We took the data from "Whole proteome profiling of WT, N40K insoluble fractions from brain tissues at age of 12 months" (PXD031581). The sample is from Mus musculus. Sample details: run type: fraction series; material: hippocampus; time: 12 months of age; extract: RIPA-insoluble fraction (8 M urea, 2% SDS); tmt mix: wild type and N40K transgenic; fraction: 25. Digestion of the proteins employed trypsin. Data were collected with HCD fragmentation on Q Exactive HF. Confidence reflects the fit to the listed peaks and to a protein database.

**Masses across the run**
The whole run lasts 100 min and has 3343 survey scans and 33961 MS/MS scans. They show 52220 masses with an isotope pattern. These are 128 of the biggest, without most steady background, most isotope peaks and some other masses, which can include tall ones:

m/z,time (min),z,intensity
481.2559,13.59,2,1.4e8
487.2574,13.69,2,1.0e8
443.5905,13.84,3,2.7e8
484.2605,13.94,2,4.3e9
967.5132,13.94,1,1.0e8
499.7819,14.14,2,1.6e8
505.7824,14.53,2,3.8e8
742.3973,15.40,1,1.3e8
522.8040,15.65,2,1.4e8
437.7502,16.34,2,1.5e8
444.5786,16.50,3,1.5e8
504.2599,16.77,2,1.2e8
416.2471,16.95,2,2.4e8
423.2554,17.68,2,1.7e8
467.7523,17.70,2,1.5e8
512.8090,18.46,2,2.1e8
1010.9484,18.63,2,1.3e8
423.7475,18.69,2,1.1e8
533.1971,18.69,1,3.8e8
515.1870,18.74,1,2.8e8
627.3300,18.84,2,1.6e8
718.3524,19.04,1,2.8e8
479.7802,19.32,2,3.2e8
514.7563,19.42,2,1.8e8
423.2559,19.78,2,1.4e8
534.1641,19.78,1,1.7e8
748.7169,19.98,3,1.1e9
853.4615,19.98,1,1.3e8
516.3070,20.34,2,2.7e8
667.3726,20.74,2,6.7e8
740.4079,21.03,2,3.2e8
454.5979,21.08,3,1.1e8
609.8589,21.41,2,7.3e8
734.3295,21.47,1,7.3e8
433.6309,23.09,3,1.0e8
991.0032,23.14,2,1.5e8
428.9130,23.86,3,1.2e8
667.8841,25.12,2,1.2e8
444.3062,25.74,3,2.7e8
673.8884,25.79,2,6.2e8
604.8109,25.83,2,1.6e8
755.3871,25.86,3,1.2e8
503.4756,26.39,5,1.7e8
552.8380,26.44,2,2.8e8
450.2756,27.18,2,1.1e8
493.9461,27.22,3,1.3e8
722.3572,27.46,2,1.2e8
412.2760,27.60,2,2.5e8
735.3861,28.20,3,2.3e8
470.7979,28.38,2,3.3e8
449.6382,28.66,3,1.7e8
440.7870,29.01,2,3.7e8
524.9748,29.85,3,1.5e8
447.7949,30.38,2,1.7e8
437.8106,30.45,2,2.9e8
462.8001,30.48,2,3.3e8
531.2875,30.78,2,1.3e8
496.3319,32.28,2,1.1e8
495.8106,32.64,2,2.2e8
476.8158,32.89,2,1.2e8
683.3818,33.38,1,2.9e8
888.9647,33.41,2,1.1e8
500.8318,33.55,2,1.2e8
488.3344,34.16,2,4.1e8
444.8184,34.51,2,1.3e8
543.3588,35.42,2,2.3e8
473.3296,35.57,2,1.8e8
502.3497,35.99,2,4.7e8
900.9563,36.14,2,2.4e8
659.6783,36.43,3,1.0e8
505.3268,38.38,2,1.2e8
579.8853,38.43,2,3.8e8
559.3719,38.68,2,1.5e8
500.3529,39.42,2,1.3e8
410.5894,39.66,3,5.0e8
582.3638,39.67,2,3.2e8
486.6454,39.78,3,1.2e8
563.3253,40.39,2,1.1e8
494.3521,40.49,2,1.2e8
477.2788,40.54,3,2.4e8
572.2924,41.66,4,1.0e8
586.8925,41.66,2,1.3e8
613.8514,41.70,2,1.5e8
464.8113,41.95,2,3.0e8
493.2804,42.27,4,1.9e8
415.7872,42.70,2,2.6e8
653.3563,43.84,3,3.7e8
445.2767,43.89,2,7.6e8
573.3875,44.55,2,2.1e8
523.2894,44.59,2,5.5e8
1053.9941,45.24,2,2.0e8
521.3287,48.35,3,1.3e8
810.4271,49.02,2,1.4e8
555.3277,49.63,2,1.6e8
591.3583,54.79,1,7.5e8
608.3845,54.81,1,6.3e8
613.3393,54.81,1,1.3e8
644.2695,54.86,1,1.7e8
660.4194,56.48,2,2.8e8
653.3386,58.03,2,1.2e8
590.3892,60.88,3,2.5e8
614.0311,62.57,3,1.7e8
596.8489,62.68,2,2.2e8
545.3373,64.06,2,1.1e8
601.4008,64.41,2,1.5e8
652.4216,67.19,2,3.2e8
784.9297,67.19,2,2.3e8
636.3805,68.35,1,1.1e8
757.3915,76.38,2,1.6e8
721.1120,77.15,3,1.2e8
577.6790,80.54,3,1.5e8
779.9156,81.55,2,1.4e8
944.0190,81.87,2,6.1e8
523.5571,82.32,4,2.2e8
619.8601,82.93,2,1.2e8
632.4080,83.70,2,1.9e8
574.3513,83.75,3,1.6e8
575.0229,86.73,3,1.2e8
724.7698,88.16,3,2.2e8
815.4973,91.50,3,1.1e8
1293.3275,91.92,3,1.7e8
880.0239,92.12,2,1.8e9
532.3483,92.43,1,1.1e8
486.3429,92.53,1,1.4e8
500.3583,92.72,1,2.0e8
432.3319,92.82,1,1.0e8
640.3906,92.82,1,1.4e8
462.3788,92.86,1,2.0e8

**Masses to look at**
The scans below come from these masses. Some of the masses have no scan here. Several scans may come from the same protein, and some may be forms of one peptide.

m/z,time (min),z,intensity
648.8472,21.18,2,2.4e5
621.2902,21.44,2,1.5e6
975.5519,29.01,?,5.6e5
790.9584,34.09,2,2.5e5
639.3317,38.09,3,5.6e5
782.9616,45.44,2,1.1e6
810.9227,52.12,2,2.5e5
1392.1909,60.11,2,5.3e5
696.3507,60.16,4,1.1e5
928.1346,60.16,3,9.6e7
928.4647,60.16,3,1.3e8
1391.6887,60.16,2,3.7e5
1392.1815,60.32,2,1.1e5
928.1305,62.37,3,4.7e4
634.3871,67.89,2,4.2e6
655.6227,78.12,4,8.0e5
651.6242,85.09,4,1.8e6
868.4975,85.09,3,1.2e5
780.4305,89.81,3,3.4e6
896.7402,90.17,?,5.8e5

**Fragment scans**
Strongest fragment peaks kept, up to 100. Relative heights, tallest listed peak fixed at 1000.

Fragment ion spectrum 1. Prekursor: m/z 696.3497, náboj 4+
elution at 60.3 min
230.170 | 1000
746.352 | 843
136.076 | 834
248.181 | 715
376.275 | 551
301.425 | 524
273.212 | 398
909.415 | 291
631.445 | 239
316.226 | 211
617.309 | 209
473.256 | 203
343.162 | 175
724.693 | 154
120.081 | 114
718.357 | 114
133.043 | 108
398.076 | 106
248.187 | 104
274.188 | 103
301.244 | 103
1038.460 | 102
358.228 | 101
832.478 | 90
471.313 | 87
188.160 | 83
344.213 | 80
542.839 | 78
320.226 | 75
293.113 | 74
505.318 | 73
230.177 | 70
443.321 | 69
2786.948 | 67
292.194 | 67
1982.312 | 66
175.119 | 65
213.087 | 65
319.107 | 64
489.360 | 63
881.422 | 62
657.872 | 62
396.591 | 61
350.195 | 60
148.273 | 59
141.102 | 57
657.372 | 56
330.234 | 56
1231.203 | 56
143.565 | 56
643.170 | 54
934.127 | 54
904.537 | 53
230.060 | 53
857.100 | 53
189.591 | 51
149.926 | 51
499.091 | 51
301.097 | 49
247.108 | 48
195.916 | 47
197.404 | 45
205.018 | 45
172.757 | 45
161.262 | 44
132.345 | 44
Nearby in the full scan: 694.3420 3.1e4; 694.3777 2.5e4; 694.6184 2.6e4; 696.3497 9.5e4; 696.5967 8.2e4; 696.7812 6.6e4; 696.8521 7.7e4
Ion assignments: 133.043 [C(cam) immonium]; 136.076 [Y immonium]; 230.170 [whole tag]; 301.097 [int(C(cam)SA-H2O)]; 316.226 [y3^2]; 319.107 [int(C(cam)SA)]; 343.162 [int(LND)]; 376.275 [y1]; 473.256 [b2]; 542.839 [y8^2]; 617.309 [b4]; 631.445 [y3]; 657.372 [y10^2]; 657.872 [y10^2 iso1]; 718.357 [a5]; 746.352 [b5]; 881.422 [a6]; 909.415 [b6]; 1038.460 [b7]
Peptide: (tmt)-DQSGEYEC(cam)SALNDVAAPDVRK(tmt) (90%)

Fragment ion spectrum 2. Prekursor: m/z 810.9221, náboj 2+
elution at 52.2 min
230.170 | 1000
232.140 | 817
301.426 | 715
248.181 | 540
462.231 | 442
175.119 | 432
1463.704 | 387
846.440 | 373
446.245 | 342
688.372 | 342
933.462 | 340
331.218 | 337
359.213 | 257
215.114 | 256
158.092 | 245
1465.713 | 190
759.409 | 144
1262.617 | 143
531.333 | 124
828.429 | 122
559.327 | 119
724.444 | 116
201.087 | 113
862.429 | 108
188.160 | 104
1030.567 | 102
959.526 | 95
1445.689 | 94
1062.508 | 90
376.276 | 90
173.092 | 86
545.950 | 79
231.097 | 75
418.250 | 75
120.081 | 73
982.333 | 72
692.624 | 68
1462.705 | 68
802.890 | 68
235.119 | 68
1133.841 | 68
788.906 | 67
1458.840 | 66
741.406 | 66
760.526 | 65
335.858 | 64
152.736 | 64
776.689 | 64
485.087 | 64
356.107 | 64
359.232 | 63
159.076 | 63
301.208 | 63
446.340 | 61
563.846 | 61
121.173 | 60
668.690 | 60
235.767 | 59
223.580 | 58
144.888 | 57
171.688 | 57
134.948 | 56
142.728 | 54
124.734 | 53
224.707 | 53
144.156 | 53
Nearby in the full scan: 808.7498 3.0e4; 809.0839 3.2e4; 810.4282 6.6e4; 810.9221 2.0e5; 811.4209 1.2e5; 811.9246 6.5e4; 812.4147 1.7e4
Ion assignments: 158.092 [y1-NH3]; 159.076 [int(AS)]; 173.092 [int(EA-CO)]; 175.119 [y1]; 201.087 [int(EA)]; 215.114 [y2-NH3]; 230.170 [whole tag]; 231.097 [int(ET)]; 232.140 [y2]; 331.218 [a1]; 359.213 [b1]; 418.250 [a2]; 446.245 [b2]; 462.231 [y4]; 531.333 [a3]; 559.327 [b3]; 688.372 [b4]; 741.406 [b5-H2O]; 759.409 [b5]; 828.429 [b6-H2O]; 846.440 [b6]; 862.429 [y8]; 933.462 [y9]; 959.526 [b7]; 1030.567 [b8]; 1062.508 [y10]; 1262.617 [y12]
Peptide: (tmt)-Q(deam)SLEASLAETEGR (99%)

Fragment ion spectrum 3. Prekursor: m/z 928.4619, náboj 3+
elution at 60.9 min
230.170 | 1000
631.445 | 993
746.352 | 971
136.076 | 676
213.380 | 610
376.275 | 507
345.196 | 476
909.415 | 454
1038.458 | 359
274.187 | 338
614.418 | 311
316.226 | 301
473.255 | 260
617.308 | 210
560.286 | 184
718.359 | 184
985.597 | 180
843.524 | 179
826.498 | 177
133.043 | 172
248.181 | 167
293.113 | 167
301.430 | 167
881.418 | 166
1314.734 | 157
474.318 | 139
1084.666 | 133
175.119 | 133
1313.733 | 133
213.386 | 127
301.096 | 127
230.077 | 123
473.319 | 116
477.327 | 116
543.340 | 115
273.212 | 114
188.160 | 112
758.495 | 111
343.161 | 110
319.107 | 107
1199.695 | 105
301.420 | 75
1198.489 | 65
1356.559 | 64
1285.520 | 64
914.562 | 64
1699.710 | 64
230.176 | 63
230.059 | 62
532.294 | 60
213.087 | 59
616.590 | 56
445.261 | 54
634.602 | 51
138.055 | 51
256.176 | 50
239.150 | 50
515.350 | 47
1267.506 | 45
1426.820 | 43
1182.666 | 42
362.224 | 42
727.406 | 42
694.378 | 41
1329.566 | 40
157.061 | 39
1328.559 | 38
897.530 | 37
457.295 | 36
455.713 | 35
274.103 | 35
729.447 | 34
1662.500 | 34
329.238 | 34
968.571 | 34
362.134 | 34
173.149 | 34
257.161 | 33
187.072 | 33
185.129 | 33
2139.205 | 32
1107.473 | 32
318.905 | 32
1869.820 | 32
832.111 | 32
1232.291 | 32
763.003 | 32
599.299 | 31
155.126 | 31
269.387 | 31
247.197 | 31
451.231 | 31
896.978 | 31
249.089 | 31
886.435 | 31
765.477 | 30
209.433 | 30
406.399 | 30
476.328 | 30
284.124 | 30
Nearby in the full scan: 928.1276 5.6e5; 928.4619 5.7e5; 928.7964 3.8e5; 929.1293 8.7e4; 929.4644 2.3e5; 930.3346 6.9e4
Ion assignments: 133.043 [C(cam) immonium]; 136.076 [Y immonium]; 185.129 [int(AL)]; 187.072 [int(GE)]; 213.087 [int(PD)]; 230.077 [int(ND)]; 230.170 [whole tag]; 256.176 [int(VR)]; 274.103 [int(SGE)]; 284.124 [int(APD)]; 293.113 [int(EY)]; 301.096 [int(C(cam)SA-H2O)]; 316.226 [y3^2]; 319.107 [int(C(cam)SA)]; 343.161 [int(LND)]; 345.196 [b1]; 376.275 [y1]; 445.261 [a2]; 473.255 [b2]; 515.350 [y2-NH3]; 532.294 [a3]; 560.286 [b3]; 599.299 [b4-H2O]; 614.418 [y3-NH3]; 617.308 [b4]; 631.445 [y3]; 718.359 [a5]; 729.447 [y4-NH3]; 746.352 [b5]; 826.498 [y5-NH3]; 843.524 [y5]; 881.418 [a6]; 897.530 [y6-NH3]; 909.415 [b6]; 914.562 [y6]; 968.571 [y7-NH3]; 985.597 [y7]; 1038.458 [b7]; 1084.666 [y8]; 1182.666 [y9-NH3]; 1198.489 [b8]; 1199.695 [y9]; 1267.506 [b9-H2O]; 1285.520 [b9]; 1313.733 [y10]; 1314.734 [y10 iso1]; 1328.559 [a10]; 1329.566 [a10 iso1]; 1356.559 [b10]; 1426.820 [y11]
Peptide: (tmt)-DQSGEYEC(cam)SALNDVAAPDVRK(tmt) as its M+1 isotope (85%); else another sequence or form (15%)

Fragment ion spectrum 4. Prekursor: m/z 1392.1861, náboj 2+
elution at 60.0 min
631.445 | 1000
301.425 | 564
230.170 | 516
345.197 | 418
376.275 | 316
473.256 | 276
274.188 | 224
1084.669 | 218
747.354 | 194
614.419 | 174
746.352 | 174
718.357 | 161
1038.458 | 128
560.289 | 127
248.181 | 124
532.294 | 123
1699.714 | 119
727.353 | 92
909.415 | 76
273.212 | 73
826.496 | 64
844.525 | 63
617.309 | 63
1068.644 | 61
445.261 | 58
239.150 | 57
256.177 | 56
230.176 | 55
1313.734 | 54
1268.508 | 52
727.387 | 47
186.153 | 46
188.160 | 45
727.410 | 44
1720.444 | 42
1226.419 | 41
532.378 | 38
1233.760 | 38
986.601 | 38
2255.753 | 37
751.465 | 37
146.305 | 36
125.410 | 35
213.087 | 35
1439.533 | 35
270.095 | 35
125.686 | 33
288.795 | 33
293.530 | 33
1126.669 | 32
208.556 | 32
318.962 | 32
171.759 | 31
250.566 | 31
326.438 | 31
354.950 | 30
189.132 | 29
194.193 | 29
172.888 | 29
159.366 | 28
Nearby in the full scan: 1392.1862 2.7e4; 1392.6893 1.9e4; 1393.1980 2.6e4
Ion assignments: 213.087 [int(PD)]; 230.170 [whole tag]; 256.177 [int(VR)]; 345.197 [b1]; 376.275 [y1]; 445.261 [a2]; 473.256 [b2]; 532.294 [a3]; 532.378 [y2]; 560.289 [b3]; 614.419 [y3-NH3]; 617.309 [b4]; 631.445 [y3]; 718.357 [a5]; 746.352 [b5]; 747.354 [b5 iso1]; 826.496 [y5-NH3]; 909.415 [b6]; 1038.458 [b7]; 1084.669 [y8]; 1313.734 [y10]
Peptide: (tmt)-DQSGEYEC(cam)SALNDVAAPDVRK(tmt) as its M+1 isotope (70%); else (tmt)-DQSGEYEC(cam)SALN(deam)DVAAPDVRK(tmt) (25%)

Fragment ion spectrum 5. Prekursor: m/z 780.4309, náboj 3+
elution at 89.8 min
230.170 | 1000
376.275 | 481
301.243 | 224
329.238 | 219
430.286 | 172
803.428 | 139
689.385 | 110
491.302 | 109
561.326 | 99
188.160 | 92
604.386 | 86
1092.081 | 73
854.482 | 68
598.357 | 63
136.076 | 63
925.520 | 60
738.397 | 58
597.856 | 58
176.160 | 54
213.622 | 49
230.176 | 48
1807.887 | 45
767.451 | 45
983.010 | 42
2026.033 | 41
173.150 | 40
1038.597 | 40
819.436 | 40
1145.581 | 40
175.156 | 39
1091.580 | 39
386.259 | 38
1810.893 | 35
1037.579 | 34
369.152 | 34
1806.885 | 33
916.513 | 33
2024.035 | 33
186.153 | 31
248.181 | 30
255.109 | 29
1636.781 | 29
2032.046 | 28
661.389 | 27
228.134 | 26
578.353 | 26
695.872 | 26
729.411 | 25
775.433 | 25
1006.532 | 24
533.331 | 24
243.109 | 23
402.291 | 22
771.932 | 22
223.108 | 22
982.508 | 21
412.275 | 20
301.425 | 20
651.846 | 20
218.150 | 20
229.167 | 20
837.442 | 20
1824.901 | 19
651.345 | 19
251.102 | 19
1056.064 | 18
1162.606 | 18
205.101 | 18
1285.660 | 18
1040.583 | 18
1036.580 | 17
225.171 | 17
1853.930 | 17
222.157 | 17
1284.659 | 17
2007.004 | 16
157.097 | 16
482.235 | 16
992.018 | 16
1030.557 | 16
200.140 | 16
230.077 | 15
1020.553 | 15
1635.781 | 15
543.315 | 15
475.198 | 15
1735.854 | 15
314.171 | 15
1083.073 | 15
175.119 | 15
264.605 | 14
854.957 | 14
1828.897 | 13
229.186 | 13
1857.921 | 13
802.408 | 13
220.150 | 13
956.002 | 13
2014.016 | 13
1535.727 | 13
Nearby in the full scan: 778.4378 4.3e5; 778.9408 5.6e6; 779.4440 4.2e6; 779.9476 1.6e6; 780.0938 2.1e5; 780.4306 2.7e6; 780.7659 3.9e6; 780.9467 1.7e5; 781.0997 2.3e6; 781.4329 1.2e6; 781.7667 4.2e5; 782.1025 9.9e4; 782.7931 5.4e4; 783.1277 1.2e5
Ion assignments: 136.076 [Y immonium]; 200.140 [int(NL-CO)]; 223.108 [int(SY-CO)]; 228.134 [int(NL)]; 230.077 [int(ND)]; 230.170 [whole tag]; 243.109 [int(QN)]; 251.102 [int(SY)]; 301.243 [a1]; 329.238 [b1]; 376.275 [y1]; 402.291 [a2]; 412.275 [b2-H2O]; 430.286 [b2]; 475.198 [int(TMQN)]; 491.302 [y2]; 533.331 [a3]; 543.315 [b3-H2O]; 561.326 [b3]; 597.856 [y8^2]; 598.357 [y8^2 iso1]; 604.386 [y3]; 651.345 [b9^2]; 651.846 [b9^2 iso1]; 661.389 [a4]; 689.385 [b4]; 767.451 [y4]; 775.433 [a5]; 803.428 [b5]; 854.482 [y5]; 916.513 [b6]; 925.520 [y6]; 982.508 [b15^2]; 983.010 [b15^2 iso1]; 1030.557 [b7]; 1038.597 [y7]; 1145.581 [b8]; 1284.659 [b9-NH3]; 1285.660 [b9-NH3 iso1]
Peptide: (tmt)-VTMQNLNDRLASYLDK(tmt) (99%)

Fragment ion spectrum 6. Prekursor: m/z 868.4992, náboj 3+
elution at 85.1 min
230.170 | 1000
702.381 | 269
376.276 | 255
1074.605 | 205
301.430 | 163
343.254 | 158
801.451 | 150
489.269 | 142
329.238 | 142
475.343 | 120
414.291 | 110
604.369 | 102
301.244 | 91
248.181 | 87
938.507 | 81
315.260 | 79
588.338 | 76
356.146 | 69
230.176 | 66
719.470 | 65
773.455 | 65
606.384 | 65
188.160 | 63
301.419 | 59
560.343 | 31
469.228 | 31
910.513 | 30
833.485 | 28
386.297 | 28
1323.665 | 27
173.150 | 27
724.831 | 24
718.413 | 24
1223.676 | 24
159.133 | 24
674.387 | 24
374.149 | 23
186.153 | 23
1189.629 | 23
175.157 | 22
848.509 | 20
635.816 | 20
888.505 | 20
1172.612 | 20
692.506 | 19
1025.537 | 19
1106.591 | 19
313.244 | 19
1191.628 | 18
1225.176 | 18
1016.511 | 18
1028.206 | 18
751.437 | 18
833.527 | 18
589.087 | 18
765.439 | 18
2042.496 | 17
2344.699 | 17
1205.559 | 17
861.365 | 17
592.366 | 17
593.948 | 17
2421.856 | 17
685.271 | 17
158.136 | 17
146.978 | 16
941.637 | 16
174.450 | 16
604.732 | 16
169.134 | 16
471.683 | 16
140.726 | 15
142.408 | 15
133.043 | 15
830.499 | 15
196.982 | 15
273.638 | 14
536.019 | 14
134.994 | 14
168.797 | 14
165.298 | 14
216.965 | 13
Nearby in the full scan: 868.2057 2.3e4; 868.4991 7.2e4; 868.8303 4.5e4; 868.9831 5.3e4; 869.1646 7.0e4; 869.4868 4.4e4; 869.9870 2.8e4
Ion assignments: 133.043 [C(cam) immonium]; 230.170 [whole tag]; 301.244 [a1]; 329.238 [b1]; 356.146 [int(PEE)]; 374.149 [int(C(cam)VN)]; 376.276 [y1]; 469.228 [int(PEEL)]; 475.343 [y2]; 489.269 [b2]; 560.343 [a3]; 588.338 [b3]; 592.366 [int(SFK(tmt))]; 606.384 [y3]; 674.387 [a4]; 702.381 [b4]; 719.470 [y4]; 765.439 [b9^2]; 773.455 [a5]; 801.451 [b5]; 830.499 [y5-H2O]; 833.485 [y10^2]; 848.509 [y5]; 910.513 [a6]; 938.507 [b6]; 1025.537 [b7]; 1074.605 [y7]; 1172.612 [b8]
Peptide: (tmt)-VC(cam)VNVHSFK(tmt)PEELMVK(tmt) (99%)

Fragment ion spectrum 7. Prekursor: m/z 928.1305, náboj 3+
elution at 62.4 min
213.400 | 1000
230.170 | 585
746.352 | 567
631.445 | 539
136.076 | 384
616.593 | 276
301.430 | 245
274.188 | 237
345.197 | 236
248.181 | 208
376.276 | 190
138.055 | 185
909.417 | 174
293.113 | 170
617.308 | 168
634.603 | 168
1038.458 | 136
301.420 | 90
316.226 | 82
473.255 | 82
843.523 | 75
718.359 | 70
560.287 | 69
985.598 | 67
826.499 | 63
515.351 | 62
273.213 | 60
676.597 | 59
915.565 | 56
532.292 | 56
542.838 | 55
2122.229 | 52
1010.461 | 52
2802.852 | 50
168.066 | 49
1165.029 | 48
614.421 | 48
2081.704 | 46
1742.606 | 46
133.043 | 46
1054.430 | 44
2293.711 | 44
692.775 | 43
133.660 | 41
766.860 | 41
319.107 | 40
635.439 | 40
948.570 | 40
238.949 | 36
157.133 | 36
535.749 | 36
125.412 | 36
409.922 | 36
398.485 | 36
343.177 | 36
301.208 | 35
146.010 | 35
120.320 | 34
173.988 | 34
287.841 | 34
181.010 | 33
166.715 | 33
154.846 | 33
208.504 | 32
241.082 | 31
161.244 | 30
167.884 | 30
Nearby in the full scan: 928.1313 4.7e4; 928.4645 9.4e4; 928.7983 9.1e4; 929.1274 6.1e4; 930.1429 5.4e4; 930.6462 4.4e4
Same neutral mass as scan 1, at another charge, but 2 min later. Recurring here: that scan's b4, b5, b6, b7, y1, y3, y3^2 and y8^2.
Ion assignments: 133.043 [C(cam) immonium]; 136.076 [Y immonium]; 230.170 [whole tag]; 316.226 [y3^2]; 319.107 [int(C(cam)SA)]; 345.197 [b1]; 376.276 [y1]; 473.255 [b2]; 515.351 [y2-NH3]; 532.292 [a3]; 542.838 [y8^2]; 560.287 [b3]; 614.421 [y3-NH3]; 617.308 [b4]; 631.445 [y3]; 718.359 [a5]; 746.352 [b5]; 826.499 [y5-NH3]; 843.523 [y5]; 909.417 [b6]; 985.598 [y7]; 1010.461 [a7]; 1038.458 [b7]
Peptide: (tmt)-DQSGEYEC(cam)SALNDVAAPDVRK(tmt) (99%)

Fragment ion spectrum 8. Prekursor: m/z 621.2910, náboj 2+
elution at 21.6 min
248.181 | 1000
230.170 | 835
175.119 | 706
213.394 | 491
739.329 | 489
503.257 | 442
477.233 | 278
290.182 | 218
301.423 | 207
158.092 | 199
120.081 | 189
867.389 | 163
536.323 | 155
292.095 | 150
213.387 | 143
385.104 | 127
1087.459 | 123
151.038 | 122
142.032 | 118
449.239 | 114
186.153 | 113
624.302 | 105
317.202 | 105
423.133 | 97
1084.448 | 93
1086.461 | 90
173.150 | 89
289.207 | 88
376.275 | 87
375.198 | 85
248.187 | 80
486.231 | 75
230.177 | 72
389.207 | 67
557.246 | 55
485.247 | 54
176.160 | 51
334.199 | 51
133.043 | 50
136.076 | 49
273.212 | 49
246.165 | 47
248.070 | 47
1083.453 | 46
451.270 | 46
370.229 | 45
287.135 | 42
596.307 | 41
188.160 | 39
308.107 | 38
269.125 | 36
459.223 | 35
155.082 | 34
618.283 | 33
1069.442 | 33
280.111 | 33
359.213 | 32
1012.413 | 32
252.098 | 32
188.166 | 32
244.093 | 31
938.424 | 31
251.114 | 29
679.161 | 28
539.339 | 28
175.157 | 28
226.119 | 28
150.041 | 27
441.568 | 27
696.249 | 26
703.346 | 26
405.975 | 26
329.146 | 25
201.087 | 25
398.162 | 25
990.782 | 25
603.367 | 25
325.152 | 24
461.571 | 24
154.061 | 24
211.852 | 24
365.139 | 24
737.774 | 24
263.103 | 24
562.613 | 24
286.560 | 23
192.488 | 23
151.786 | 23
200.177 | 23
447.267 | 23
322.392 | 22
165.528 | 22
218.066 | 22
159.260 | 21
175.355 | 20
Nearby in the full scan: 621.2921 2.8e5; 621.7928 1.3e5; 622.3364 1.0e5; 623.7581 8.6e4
Ion assignments: 120.081 [F immonium]; 133.043 [C(cam) immonium]; 158.092 [y1-NH3]; 175.119 [y1]; 230.170 [whole tag]; 287.135 [y2-NH3]; 289.207 [a1]; 317.202 [b1]; 329.146 [int(QAE)]; 375.198 [y3]; 423.133 [int(C(cam)FD)]; 449.239 [a2]; 459.223 [b2-H2O]; 477.233 [b2]; 485.247 [y4-H2O]; 486.231 [y4-NH3]; 503.257 [y4]; 596.307 [a3]; 618.283 [y5]; 624.302 [b3]; 739.329 [b4]; 867.389 [b5]; 938.424 [b6]
Peptide: (tmt)-SC(cam)FDQAER (99%)

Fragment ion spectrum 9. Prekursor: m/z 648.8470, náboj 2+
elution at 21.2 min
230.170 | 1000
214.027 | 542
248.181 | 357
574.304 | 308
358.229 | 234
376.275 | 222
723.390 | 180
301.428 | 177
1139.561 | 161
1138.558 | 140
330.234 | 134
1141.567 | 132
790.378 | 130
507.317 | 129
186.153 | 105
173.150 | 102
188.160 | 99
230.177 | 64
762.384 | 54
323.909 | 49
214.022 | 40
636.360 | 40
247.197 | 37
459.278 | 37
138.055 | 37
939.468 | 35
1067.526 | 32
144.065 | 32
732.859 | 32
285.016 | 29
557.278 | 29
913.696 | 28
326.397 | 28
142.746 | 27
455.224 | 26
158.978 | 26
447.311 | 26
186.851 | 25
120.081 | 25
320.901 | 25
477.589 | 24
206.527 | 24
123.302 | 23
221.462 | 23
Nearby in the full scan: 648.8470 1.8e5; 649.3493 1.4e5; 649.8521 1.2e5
Ion assignments: 230.170 [whole tag]; 330.234 [a1]; 358.229 [b1]; 376.275 [y1]; 459.278 [b2]; 507.317 [y2]; 557.278 [b3-NH3]; 574.304 [b3]; 636.360 [y3]; 723.390 [y4]; 762.384 [a5]; 790.378 [b5]; 939.468 [y6]
Peptide: (tmt)-QTDSEMK(tmt) (99%)

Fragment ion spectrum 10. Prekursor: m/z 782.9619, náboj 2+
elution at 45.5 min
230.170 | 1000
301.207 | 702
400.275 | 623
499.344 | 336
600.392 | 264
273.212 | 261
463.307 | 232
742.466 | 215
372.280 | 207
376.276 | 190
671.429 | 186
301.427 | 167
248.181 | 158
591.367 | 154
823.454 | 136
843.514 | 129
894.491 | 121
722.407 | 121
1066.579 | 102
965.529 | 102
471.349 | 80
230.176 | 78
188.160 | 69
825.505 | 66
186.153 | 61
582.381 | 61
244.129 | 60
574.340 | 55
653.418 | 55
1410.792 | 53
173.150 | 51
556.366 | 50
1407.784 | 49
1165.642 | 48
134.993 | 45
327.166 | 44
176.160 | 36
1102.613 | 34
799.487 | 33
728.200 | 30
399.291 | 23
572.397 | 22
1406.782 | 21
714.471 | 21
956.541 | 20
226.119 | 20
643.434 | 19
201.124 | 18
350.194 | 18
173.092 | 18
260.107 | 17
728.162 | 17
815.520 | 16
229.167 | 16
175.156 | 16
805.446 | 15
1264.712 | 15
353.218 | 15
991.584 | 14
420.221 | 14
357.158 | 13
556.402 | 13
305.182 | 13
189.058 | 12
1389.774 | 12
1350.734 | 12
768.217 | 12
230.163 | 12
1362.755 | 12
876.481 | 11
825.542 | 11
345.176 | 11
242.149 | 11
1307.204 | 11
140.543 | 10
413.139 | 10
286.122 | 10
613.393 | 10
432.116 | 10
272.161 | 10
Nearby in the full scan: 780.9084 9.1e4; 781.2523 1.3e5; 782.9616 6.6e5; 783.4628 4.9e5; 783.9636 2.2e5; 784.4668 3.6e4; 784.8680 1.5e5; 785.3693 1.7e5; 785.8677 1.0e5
Ion assignments: 173.092 [int(TA)]; 201.124 [int(VT)]; 226.119 [int(TAA-H2O)]; 230.170 [whole tag]; 244.129 [int(TAA)]; 260.107 [int(MQ)]; 272.161 [int(VTA)]; 273.212 [a1]; 301.207 [b1]; 345.176 [int(TAAT)]; 372.280 [a2]; 376.276 [y1]; 400.275 [b2]; 463.307 [y2]; 471.349 [a3]; 499.344 [b3]; 572.397 [a4]; 574.340 [y3-NH3]; 582.381 [b4-H2O]; 591.367 [y3]; 600.392 [b4]; 643.434 [a5]; 653.418 [b5-H2O]; 671.429 [b5]; 714.471 [a6]; 722.407 [y4]; 742.466 [b6]; 805.446 [y5-H2O]; 815.520 [a7]; 823.454 [y5]; 825.505 [b7-H2O]; 843.514 [b7]; 876.481 [y6-H2O]; 894.491 [y6]; 956.541 [b8-H2O]; 965.529 [y7]; 1066.579 [y8]; 1102.613 [b9]; 1165.642 [y9]; 1264.712 [y10]
Peptide: (tmt)-AVVTAATMQSK(tmt) (99%)

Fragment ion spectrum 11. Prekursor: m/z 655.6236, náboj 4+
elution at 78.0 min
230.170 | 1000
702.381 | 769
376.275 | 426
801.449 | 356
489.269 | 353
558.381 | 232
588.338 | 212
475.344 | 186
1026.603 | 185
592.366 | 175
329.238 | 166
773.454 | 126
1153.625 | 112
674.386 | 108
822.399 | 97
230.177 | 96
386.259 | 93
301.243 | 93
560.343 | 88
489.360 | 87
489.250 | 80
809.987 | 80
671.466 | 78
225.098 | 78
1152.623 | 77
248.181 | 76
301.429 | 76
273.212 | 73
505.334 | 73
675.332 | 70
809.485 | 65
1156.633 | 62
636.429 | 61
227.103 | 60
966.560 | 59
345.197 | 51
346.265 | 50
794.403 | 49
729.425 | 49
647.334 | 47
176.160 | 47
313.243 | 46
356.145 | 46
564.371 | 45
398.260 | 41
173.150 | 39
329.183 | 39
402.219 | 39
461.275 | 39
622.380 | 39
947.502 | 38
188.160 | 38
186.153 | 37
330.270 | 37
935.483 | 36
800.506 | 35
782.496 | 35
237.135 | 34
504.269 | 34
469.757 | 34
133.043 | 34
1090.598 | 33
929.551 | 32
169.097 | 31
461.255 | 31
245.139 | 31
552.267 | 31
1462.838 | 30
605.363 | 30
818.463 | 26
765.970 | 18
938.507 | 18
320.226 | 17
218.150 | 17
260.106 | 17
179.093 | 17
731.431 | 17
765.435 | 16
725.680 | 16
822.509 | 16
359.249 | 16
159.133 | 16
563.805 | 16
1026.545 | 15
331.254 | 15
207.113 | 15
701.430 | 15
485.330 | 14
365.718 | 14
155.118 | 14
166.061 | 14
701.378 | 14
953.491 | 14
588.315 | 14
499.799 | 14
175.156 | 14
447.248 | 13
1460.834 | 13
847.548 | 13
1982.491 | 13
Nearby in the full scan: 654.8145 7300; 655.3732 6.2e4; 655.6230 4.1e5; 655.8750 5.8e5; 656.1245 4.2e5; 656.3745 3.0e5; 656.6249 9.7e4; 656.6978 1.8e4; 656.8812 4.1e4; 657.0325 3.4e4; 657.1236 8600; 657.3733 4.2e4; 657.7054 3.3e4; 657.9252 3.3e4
Compared with scan 6, the neutral mass is about 15.99 Da heavier. Shared peaks include scan 6's b2, b3, b4, b5, b6, b9^2, y1 and y2. Shifted by that mass: scan 6's y3 to 622.380, y7 to 1090.598.
Ion assignments: 133.043 [C(cam) immonium]; 230.170 [whole tag]; 301.243 [a1]; 329.238 [b1]; 356.145 [int(PEE)]; 359.249 [y1-NH3]; 376.275 [y1]; 461.275 [a2]; 469.757 [b6^2]; 475.344 [y2]; 489.269 [b2]; 504.269 [b7-H2O^2]; 558.381 [y3-CH4SO]; 560.343 [a3]; 588.338 [b3]; 592.366 [int(SFK(tmt))]; 622.380 [y3]; 671.466 [y4-CH4SO]; 674.386 [a4]; 702.381 [b4]; 729.425 [int(HSFK(tmt))]; 731.431 [int(FK(tmt)PE)]; 765.435 [b9^2]; 773.454 [a5]; 800.506 [y5-CH4SO]; 801.449 [b5]; 929.551 [y6-CH4SO]; 938.507 [b6]; 1026.603 [y7-CH4SO]; 1090.598 [y7]
Peptide: (tmt)-VC(cam)VNVHSFK(tmt)PEELM(ox)VK(tmt) (99%)
Probable second peptide in the scan: (tmt)-DGSWFLK(tmt)/2 at m/z 655.88, with 402.219 [b2]; 489.250 [b3]; 489.360 [y2]; 636.429 [y3]; 675.332 [b4]; 822.399 [b5]; 822.509 [y4]; 935.483 [b6]; 966.560 [y6]

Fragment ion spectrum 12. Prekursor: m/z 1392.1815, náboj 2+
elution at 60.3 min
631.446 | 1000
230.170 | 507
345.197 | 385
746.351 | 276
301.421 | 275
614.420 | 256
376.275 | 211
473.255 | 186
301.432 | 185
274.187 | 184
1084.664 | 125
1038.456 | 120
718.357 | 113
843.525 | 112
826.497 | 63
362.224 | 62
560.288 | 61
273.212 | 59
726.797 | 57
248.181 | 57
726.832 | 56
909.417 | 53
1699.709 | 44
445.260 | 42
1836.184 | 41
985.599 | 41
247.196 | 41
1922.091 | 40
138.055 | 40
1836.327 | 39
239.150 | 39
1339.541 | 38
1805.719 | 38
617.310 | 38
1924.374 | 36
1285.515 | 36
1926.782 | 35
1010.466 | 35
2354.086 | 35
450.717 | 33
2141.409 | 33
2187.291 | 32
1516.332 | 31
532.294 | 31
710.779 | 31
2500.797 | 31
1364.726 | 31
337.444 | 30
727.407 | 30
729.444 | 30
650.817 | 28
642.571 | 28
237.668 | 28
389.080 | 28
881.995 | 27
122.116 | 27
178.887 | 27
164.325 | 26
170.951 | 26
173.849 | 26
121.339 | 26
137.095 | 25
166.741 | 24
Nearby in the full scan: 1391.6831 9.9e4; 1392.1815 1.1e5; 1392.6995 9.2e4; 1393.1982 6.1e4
Relative to scan 1, this peptide measures about 0.98 Da heavier. Shared peaks include that scan's b2, b4, b5, b6, b7, y1 and y3.
Ion assignments: 230.170 [whole tag]; 345.197 [b1]; 376.275 [y1]; 445.260 [a2]; 473.255 [b2]; 532.294 [a3]; 560.288 [b3]; 614.420 [y3-NH3]; 617.310 [b4]; 631.446 [y3]; 718.357 [a5]; 729.444 [y4-NH3]; 746.351 [b5]; 826.497 [y5-NH3]; 843.525 [y5]; 909.417 [b6]; 985.599 [y7]; 1010.466 [a7]; 1038.456 [b7]; 1084.664 [y8]; 1285.515 [b9]; 1339.541 [b10-NH3]; 1699.709 [b13]
Peptide: (tmt)-DQSGEYEC(cam)SALN(deam)DVAAPDVRK(tmt) (90%)

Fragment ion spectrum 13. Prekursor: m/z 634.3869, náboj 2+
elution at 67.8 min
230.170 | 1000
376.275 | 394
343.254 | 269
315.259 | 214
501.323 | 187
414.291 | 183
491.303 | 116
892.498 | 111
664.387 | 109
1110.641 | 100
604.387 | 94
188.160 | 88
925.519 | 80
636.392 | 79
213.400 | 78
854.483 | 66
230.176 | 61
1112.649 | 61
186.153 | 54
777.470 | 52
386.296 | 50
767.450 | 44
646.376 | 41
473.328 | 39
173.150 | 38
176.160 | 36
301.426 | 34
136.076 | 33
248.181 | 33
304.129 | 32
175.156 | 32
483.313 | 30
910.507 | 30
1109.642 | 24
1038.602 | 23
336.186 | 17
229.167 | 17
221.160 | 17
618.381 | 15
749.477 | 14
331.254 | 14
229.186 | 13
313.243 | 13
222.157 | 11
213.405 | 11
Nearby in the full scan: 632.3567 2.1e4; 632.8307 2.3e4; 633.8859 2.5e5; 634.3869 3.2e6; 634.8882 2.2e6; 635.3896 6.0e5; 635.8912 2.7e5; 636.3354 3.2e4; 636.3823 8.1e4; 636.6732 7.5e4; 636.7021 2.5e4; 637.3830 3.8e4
Relative to scan 5, this peptide measures about 1071.51 Da lighter. Shared peaks include that scan's y1, y2, y3, y4, y5 and y6.
Ion assignments: 136.076 [Y immonium]; 230.170 [whole tag]; 315.259 [a1]; 343.254 [b1]; 376.275 [y1]; 386.296 [a2]; 414.291 [b2]; 473.328 [a3]; 483.313 [b3-H2O]; 491.303 [y2]; 501.323 [b3]; 604.387 [y3]; 636.392 [a4]; 646.376 [b4-H2O]; 664.387 [b4]; 749.477 [a5]; 767.450 [y4]; 777.470 [b5]; 854.483 [y5]; 892.498 [b6]; 925.519 [y6]
Peptide: (tmt)-LASYLDK(tmt) (99%)

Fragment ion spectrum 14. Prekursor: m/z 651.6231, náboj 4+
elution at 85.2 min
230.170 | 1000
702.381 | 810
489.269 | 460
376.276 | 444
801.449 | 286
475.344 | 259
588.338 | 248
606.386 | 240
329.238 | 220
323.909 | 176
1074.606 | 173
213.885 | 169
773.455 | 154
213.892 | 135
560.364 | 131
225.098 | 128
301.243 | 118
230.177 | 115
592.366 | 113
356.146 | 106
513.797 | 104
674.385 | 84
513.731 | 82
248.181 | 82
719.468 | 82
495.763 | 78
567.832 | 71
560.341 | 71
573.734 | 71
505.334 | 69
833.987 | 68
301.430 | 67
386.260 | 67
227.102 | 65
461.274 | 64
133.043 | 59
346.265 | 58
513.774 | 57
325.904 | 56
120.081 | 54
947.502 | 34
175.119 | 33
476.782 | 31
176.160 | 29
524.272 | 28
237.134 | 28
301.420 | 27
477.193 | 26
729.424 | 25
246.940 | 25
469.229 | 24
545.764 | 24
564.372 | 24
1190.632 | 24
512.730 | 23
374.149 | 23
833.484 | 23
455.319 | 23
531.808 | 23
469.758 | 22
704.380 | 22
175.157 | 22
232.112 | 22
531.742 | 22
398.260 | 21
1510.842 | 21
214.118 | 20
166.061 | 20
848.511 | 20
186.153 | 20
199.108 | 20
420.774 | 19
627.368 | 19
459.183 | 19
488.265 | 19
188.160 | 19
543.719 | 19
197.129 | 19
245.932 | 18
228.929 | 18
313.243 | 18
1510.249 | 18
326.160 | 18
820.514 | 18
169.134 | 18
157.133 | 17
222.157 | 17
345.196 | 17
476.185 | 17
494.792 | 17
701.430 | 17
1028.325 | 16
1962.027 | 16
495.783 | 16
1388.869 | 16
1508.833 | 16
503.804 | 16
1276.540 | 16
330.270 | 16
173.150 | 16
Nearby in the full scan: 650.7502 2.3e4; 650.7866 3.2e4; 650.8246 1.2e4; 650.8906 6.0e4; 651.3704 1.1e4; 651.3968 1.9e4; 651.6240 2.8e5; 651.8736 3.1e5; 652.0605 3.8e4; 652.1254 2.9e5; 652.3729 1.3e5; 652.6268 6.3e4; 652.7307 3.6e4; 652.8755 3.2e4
The same neutral mass as scan 6, at another charge and at about the same time. Recurring here: scan 6's b5, y1, y2, y3, y4, y5, y7 and y10^2.
Ion assignments: 120.081 [F immonium]; 133.043 [C(cam) immonium]; 199.108 [int(PE-CO)]; 214.118 [int(VN)]; 225.098 [int(HS)]; 227.102 [int(PE)]; 230.170 [whole tag]; 237.134 [int(VH)]; 301.243 [a1]; 329.238 [b1]; 356.146 [int(PEE)]; 374.149 [int(C(cam)VN)]; 376.276 [y1]; 455.319 [int(K(tmt)P)]; 461.274 [a2]; 469.229 [int(PEEL)]; 469.758 [b6^2]; 475.344 [y2]; 489.269 [b2]; 505.334 [int(FK(tmt))]; 560.341 [a3]; 588.338 [b3]; 592.366 [int(SFK(tmt))]; 606.386 [y3]; 674.385 [a4]; 702.381 [b4]; 719.468 [y4]; 729.424 [int(HSFK(tmt))]; 773.455 [a5]; 801.449 [b5]; 833.484 [y10^2]; 848.511 [y5]; 1074.606 [y7]
Peptide: (tmt)-VC(cam)VNVHSFK(tmt)PEELMVK(tmt) (99%)

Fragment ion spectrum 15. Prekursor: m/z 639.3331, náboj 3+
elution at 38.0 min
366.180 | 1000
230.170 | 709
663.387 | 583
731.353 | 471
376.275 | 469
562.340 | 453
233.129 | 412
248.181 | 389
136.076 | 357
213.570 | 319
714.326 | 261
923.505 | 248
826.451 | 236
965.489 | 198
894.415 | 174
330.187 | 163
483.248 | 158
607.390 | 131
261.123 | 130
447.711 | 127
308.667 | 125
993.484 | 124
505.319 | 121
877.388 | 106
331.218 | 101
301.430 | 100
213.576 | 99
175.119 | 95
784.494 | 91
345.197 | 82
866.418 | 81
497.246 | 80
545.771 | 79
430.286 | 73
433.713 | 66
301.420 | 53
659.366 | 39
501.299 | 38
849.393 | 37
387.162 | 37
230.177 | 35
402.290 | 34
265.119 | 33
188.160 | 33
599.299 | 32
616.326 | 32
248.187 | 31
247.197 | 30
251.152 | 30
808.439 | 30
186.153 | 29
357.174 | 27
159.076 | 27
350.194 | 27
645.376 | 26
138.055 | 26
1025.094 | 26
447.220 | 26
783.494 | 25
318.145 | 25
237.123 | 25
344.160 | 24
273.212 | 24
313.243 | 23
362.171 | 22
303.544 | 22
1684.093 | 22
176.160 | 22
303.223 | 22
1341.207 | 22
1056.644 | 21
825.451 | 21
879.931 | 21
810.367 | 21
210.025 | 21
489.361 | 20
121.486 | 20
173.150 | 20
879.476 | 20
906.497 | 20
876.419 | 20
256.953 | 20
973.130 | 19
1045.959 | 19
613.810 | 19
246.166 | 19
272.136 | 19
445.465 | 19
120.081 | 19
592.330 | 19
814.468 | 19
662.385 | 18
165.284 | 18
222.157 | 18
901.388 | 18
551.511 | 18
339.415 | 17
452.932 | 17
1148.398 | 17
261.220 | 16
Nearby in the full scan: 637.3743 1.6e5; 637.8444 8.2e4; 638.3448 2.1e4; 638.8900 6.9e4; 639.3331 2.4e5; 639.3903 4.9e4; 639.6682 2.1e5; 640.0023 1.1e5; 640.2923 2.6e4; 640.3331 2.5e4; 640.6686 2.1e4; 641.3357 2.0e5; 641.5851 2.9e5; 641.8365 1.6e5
Ion assignments: 136.076 [Y immonium]; 159.076 [int(TG)]; 230.170 [whole tag]; 233.129 [int(PY-CO)]; 237.123 [int(YT-CO)]; 251.152 [b2^2]; 261.123 [int(PY)]; 265.119 [int(YT)]; 272.136 [int(RD)]; 308.667 [b3^2]; 344.160 [int(PYT-H2O)]; 345.197 [b1]; 357.174 [b4-H2O^2]; 362.171 [int(PYT)]; 366.180 [b4^2]; 376.275 [y1]; 387.162 [int(RDD)]; 447.711 [b5^2]; 497.246 [b6^2]; 501.299 [b2]; 505.319 [y2]; 545.771 [b7^2]; 562.340 [y3]; 599.299 [b3-NH3]; 616.326 [b3]; 645.376 [y4-H2O]; 663.387 [y4]; 714.326 [b4-NH3]; 731.353 [b4]; 808.439 [y5-H2O]; 826.451 [y5]; 866.418 [a5]; 877.388 [b5-NH3]; 894.415 [b5]; 923.505 [y6]; 965.489 [a6]; 993.484 [b6]
Peptide: (tmt)-DRDDYVPYTGEK(tmt) (99%)

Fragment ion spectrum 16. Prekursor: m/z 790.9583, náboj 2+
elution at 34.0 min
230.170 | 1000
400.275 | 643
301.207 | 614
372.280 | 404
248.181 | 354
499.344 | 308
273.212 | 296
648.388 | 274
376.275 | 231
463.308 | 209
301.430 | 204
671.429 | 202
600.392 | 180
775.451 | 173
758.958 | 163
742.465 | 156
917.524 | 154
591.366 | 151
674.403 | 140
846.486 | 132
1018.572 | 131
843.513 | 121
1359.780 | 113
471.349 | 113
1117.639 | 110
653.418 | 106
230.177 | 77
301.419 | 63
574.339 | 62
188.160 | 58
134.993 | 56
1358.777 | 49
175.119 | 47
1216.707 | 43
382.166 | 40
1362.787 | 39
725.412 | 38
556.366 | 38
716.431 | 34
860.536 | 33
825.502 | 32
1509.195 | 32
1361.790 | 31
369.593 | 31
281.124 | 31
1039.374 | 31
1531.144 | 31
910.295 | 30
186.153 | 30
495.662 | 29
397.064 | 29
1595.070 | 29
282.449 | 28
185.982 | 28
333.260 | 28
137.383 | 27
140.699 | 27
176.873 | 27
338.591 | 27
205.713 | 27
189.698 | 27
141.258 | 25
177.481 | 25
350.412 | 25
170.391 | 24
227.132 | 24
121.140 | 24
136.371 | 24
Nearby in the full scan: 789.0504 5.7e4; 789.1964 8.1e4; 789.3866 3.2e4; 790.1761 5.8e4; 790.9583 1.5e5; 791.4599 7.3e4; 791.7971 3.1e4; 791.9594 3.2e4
Compared with scan 10, the neutral mass is about 15.99 Da heavier. The peaks in common include scan 10's b3, b4, b5, b6, b7, y1, y2 and y3.
Ion assignments: 230.170 [whole tag]; 273.212 [a1]; 301.207 [b1]; 372.280 [a2]; 376.275 [y1]; 400.275 [b2]; 463.308 [y2]; 471.349 [a3]; 499.344 [b3]; 574.339 [y3-NH3]; 591.366 [y3]; 600.392 [b4]; 653.418 [b5-H2O]; 671.429 [b5]; 674.403 [y4-CH4SO]; 742.465 [b6]; 758.958 [precursor-CH4SO^2]; 775.451 [y5-CH4SO]; 825.502 [b7-H2O]; 843.513 [b7]; 846.486 [y6-CH4SO]; 917.524 [y7-CH4SO]; 1018.572 [y8-CH4SO]; 1117.639 [y9-CH4SO]; 1216.707 [y10-CH4SO]
Peptide: (tmt)-AVVTAATM(ox)QSK(tmt) (99%)

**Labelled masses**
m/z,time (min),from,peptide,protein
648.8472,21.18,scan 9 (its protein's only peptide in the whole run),(tmt)-QTDSEMK(tmt),Cnnm2 (rests on one peptide)
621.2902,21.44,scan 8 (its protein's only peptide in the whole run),(tmt)-SC(cam)FDQAER,Eef1d (or a close relative) (rests on one peptide)
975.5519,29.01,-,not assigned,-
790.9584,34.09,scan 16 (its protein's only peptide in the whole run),(tmt)-AVVTAATM(ox)QSK(tmt),Grm8 (rests on one peptide)
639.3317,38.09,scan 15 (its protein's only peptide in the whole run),(tmt)-DRDDYVPYTGEK(tmt),Tmod3 (rests on one peptide)
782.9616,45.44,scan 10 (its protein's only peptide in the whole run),(tmt)-AVVTAATMQSK(tmt),Grm8 (rests on one peptide)
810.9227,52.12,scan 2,(tmt)-Q(deam)SLEASLAETEGR,"KRT10 of Homo sapiens (or a close relative), a contaminant"
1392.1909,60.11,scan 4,(tmt)-DQSGEYEC(cam)SALNDVAAPDVRK(tmt) as its M+1 isotope (uncertain),Opcml
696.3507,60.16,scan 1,(tmt)-DQSGEYEC(cam)SALNDVAAPDVRK(tmt),Opcml
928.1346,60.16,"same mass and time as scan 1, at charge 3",(tmt)-DQSGEYEC(cam)SALNDVAAPDVRK(tmt),Opcml
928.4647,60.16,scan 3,(tmt)-DQSGEYEC(cam)SALNDVAAPDVRK(tmt) as its M+1 isotope,Opcml
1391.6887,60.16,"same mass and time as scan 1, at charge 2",(tmt)-DQSGEYEC(cam)SALNDVAAPDVRK(tmt),Opcml
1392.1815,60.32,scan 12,(tmt)-DQSGEYEC(cam)SALN(deam)DVAAPDVRK(tmt),Opcml
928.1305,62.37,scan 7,(tmt)-DQSGEYEC(cam)SALNDVAAPDVRK(tmt),Opcml
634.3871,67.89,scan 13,(tmt)-LASYLDK(tmt),"KRT10 of Homo sapiens (or a close relative), a contaminant"
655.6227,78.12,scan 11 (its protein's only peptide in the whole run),(tmt)-VC(cam)VNVHSFK(tmt)PEELM(ox)VK(tmt),Hspb8 (rests on one peptide)
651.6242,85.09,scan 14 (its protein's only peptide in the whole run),(tmt)-VC(cam)VNVHSFK(tmt)PEELMVK(tmt),Hspb8 (rests on one peptide)
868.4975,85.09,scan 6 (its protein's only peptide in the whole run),(tmt)-VC(cam)VNVHSFK(tmt)PEELMVK(tmt),Hspb8 (rests on one peptide)
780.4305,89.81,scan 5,(tmt)-VTMQNLNDRLASYLDK(tmt),"KRT10 of Homo sapiens (or a close relative), a contaminant"
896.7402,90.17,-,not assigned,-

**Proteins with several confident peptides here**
- Scans 2, 5 and 13: 3 peptides of Keratin, type I cytoskeletal 10 (KRT10, P13645, Homo sapiens), a common contaminant. These scans cover residues 148-163 and 387-399 of its 584 residues. 1 of the peptides could also come from a close relative.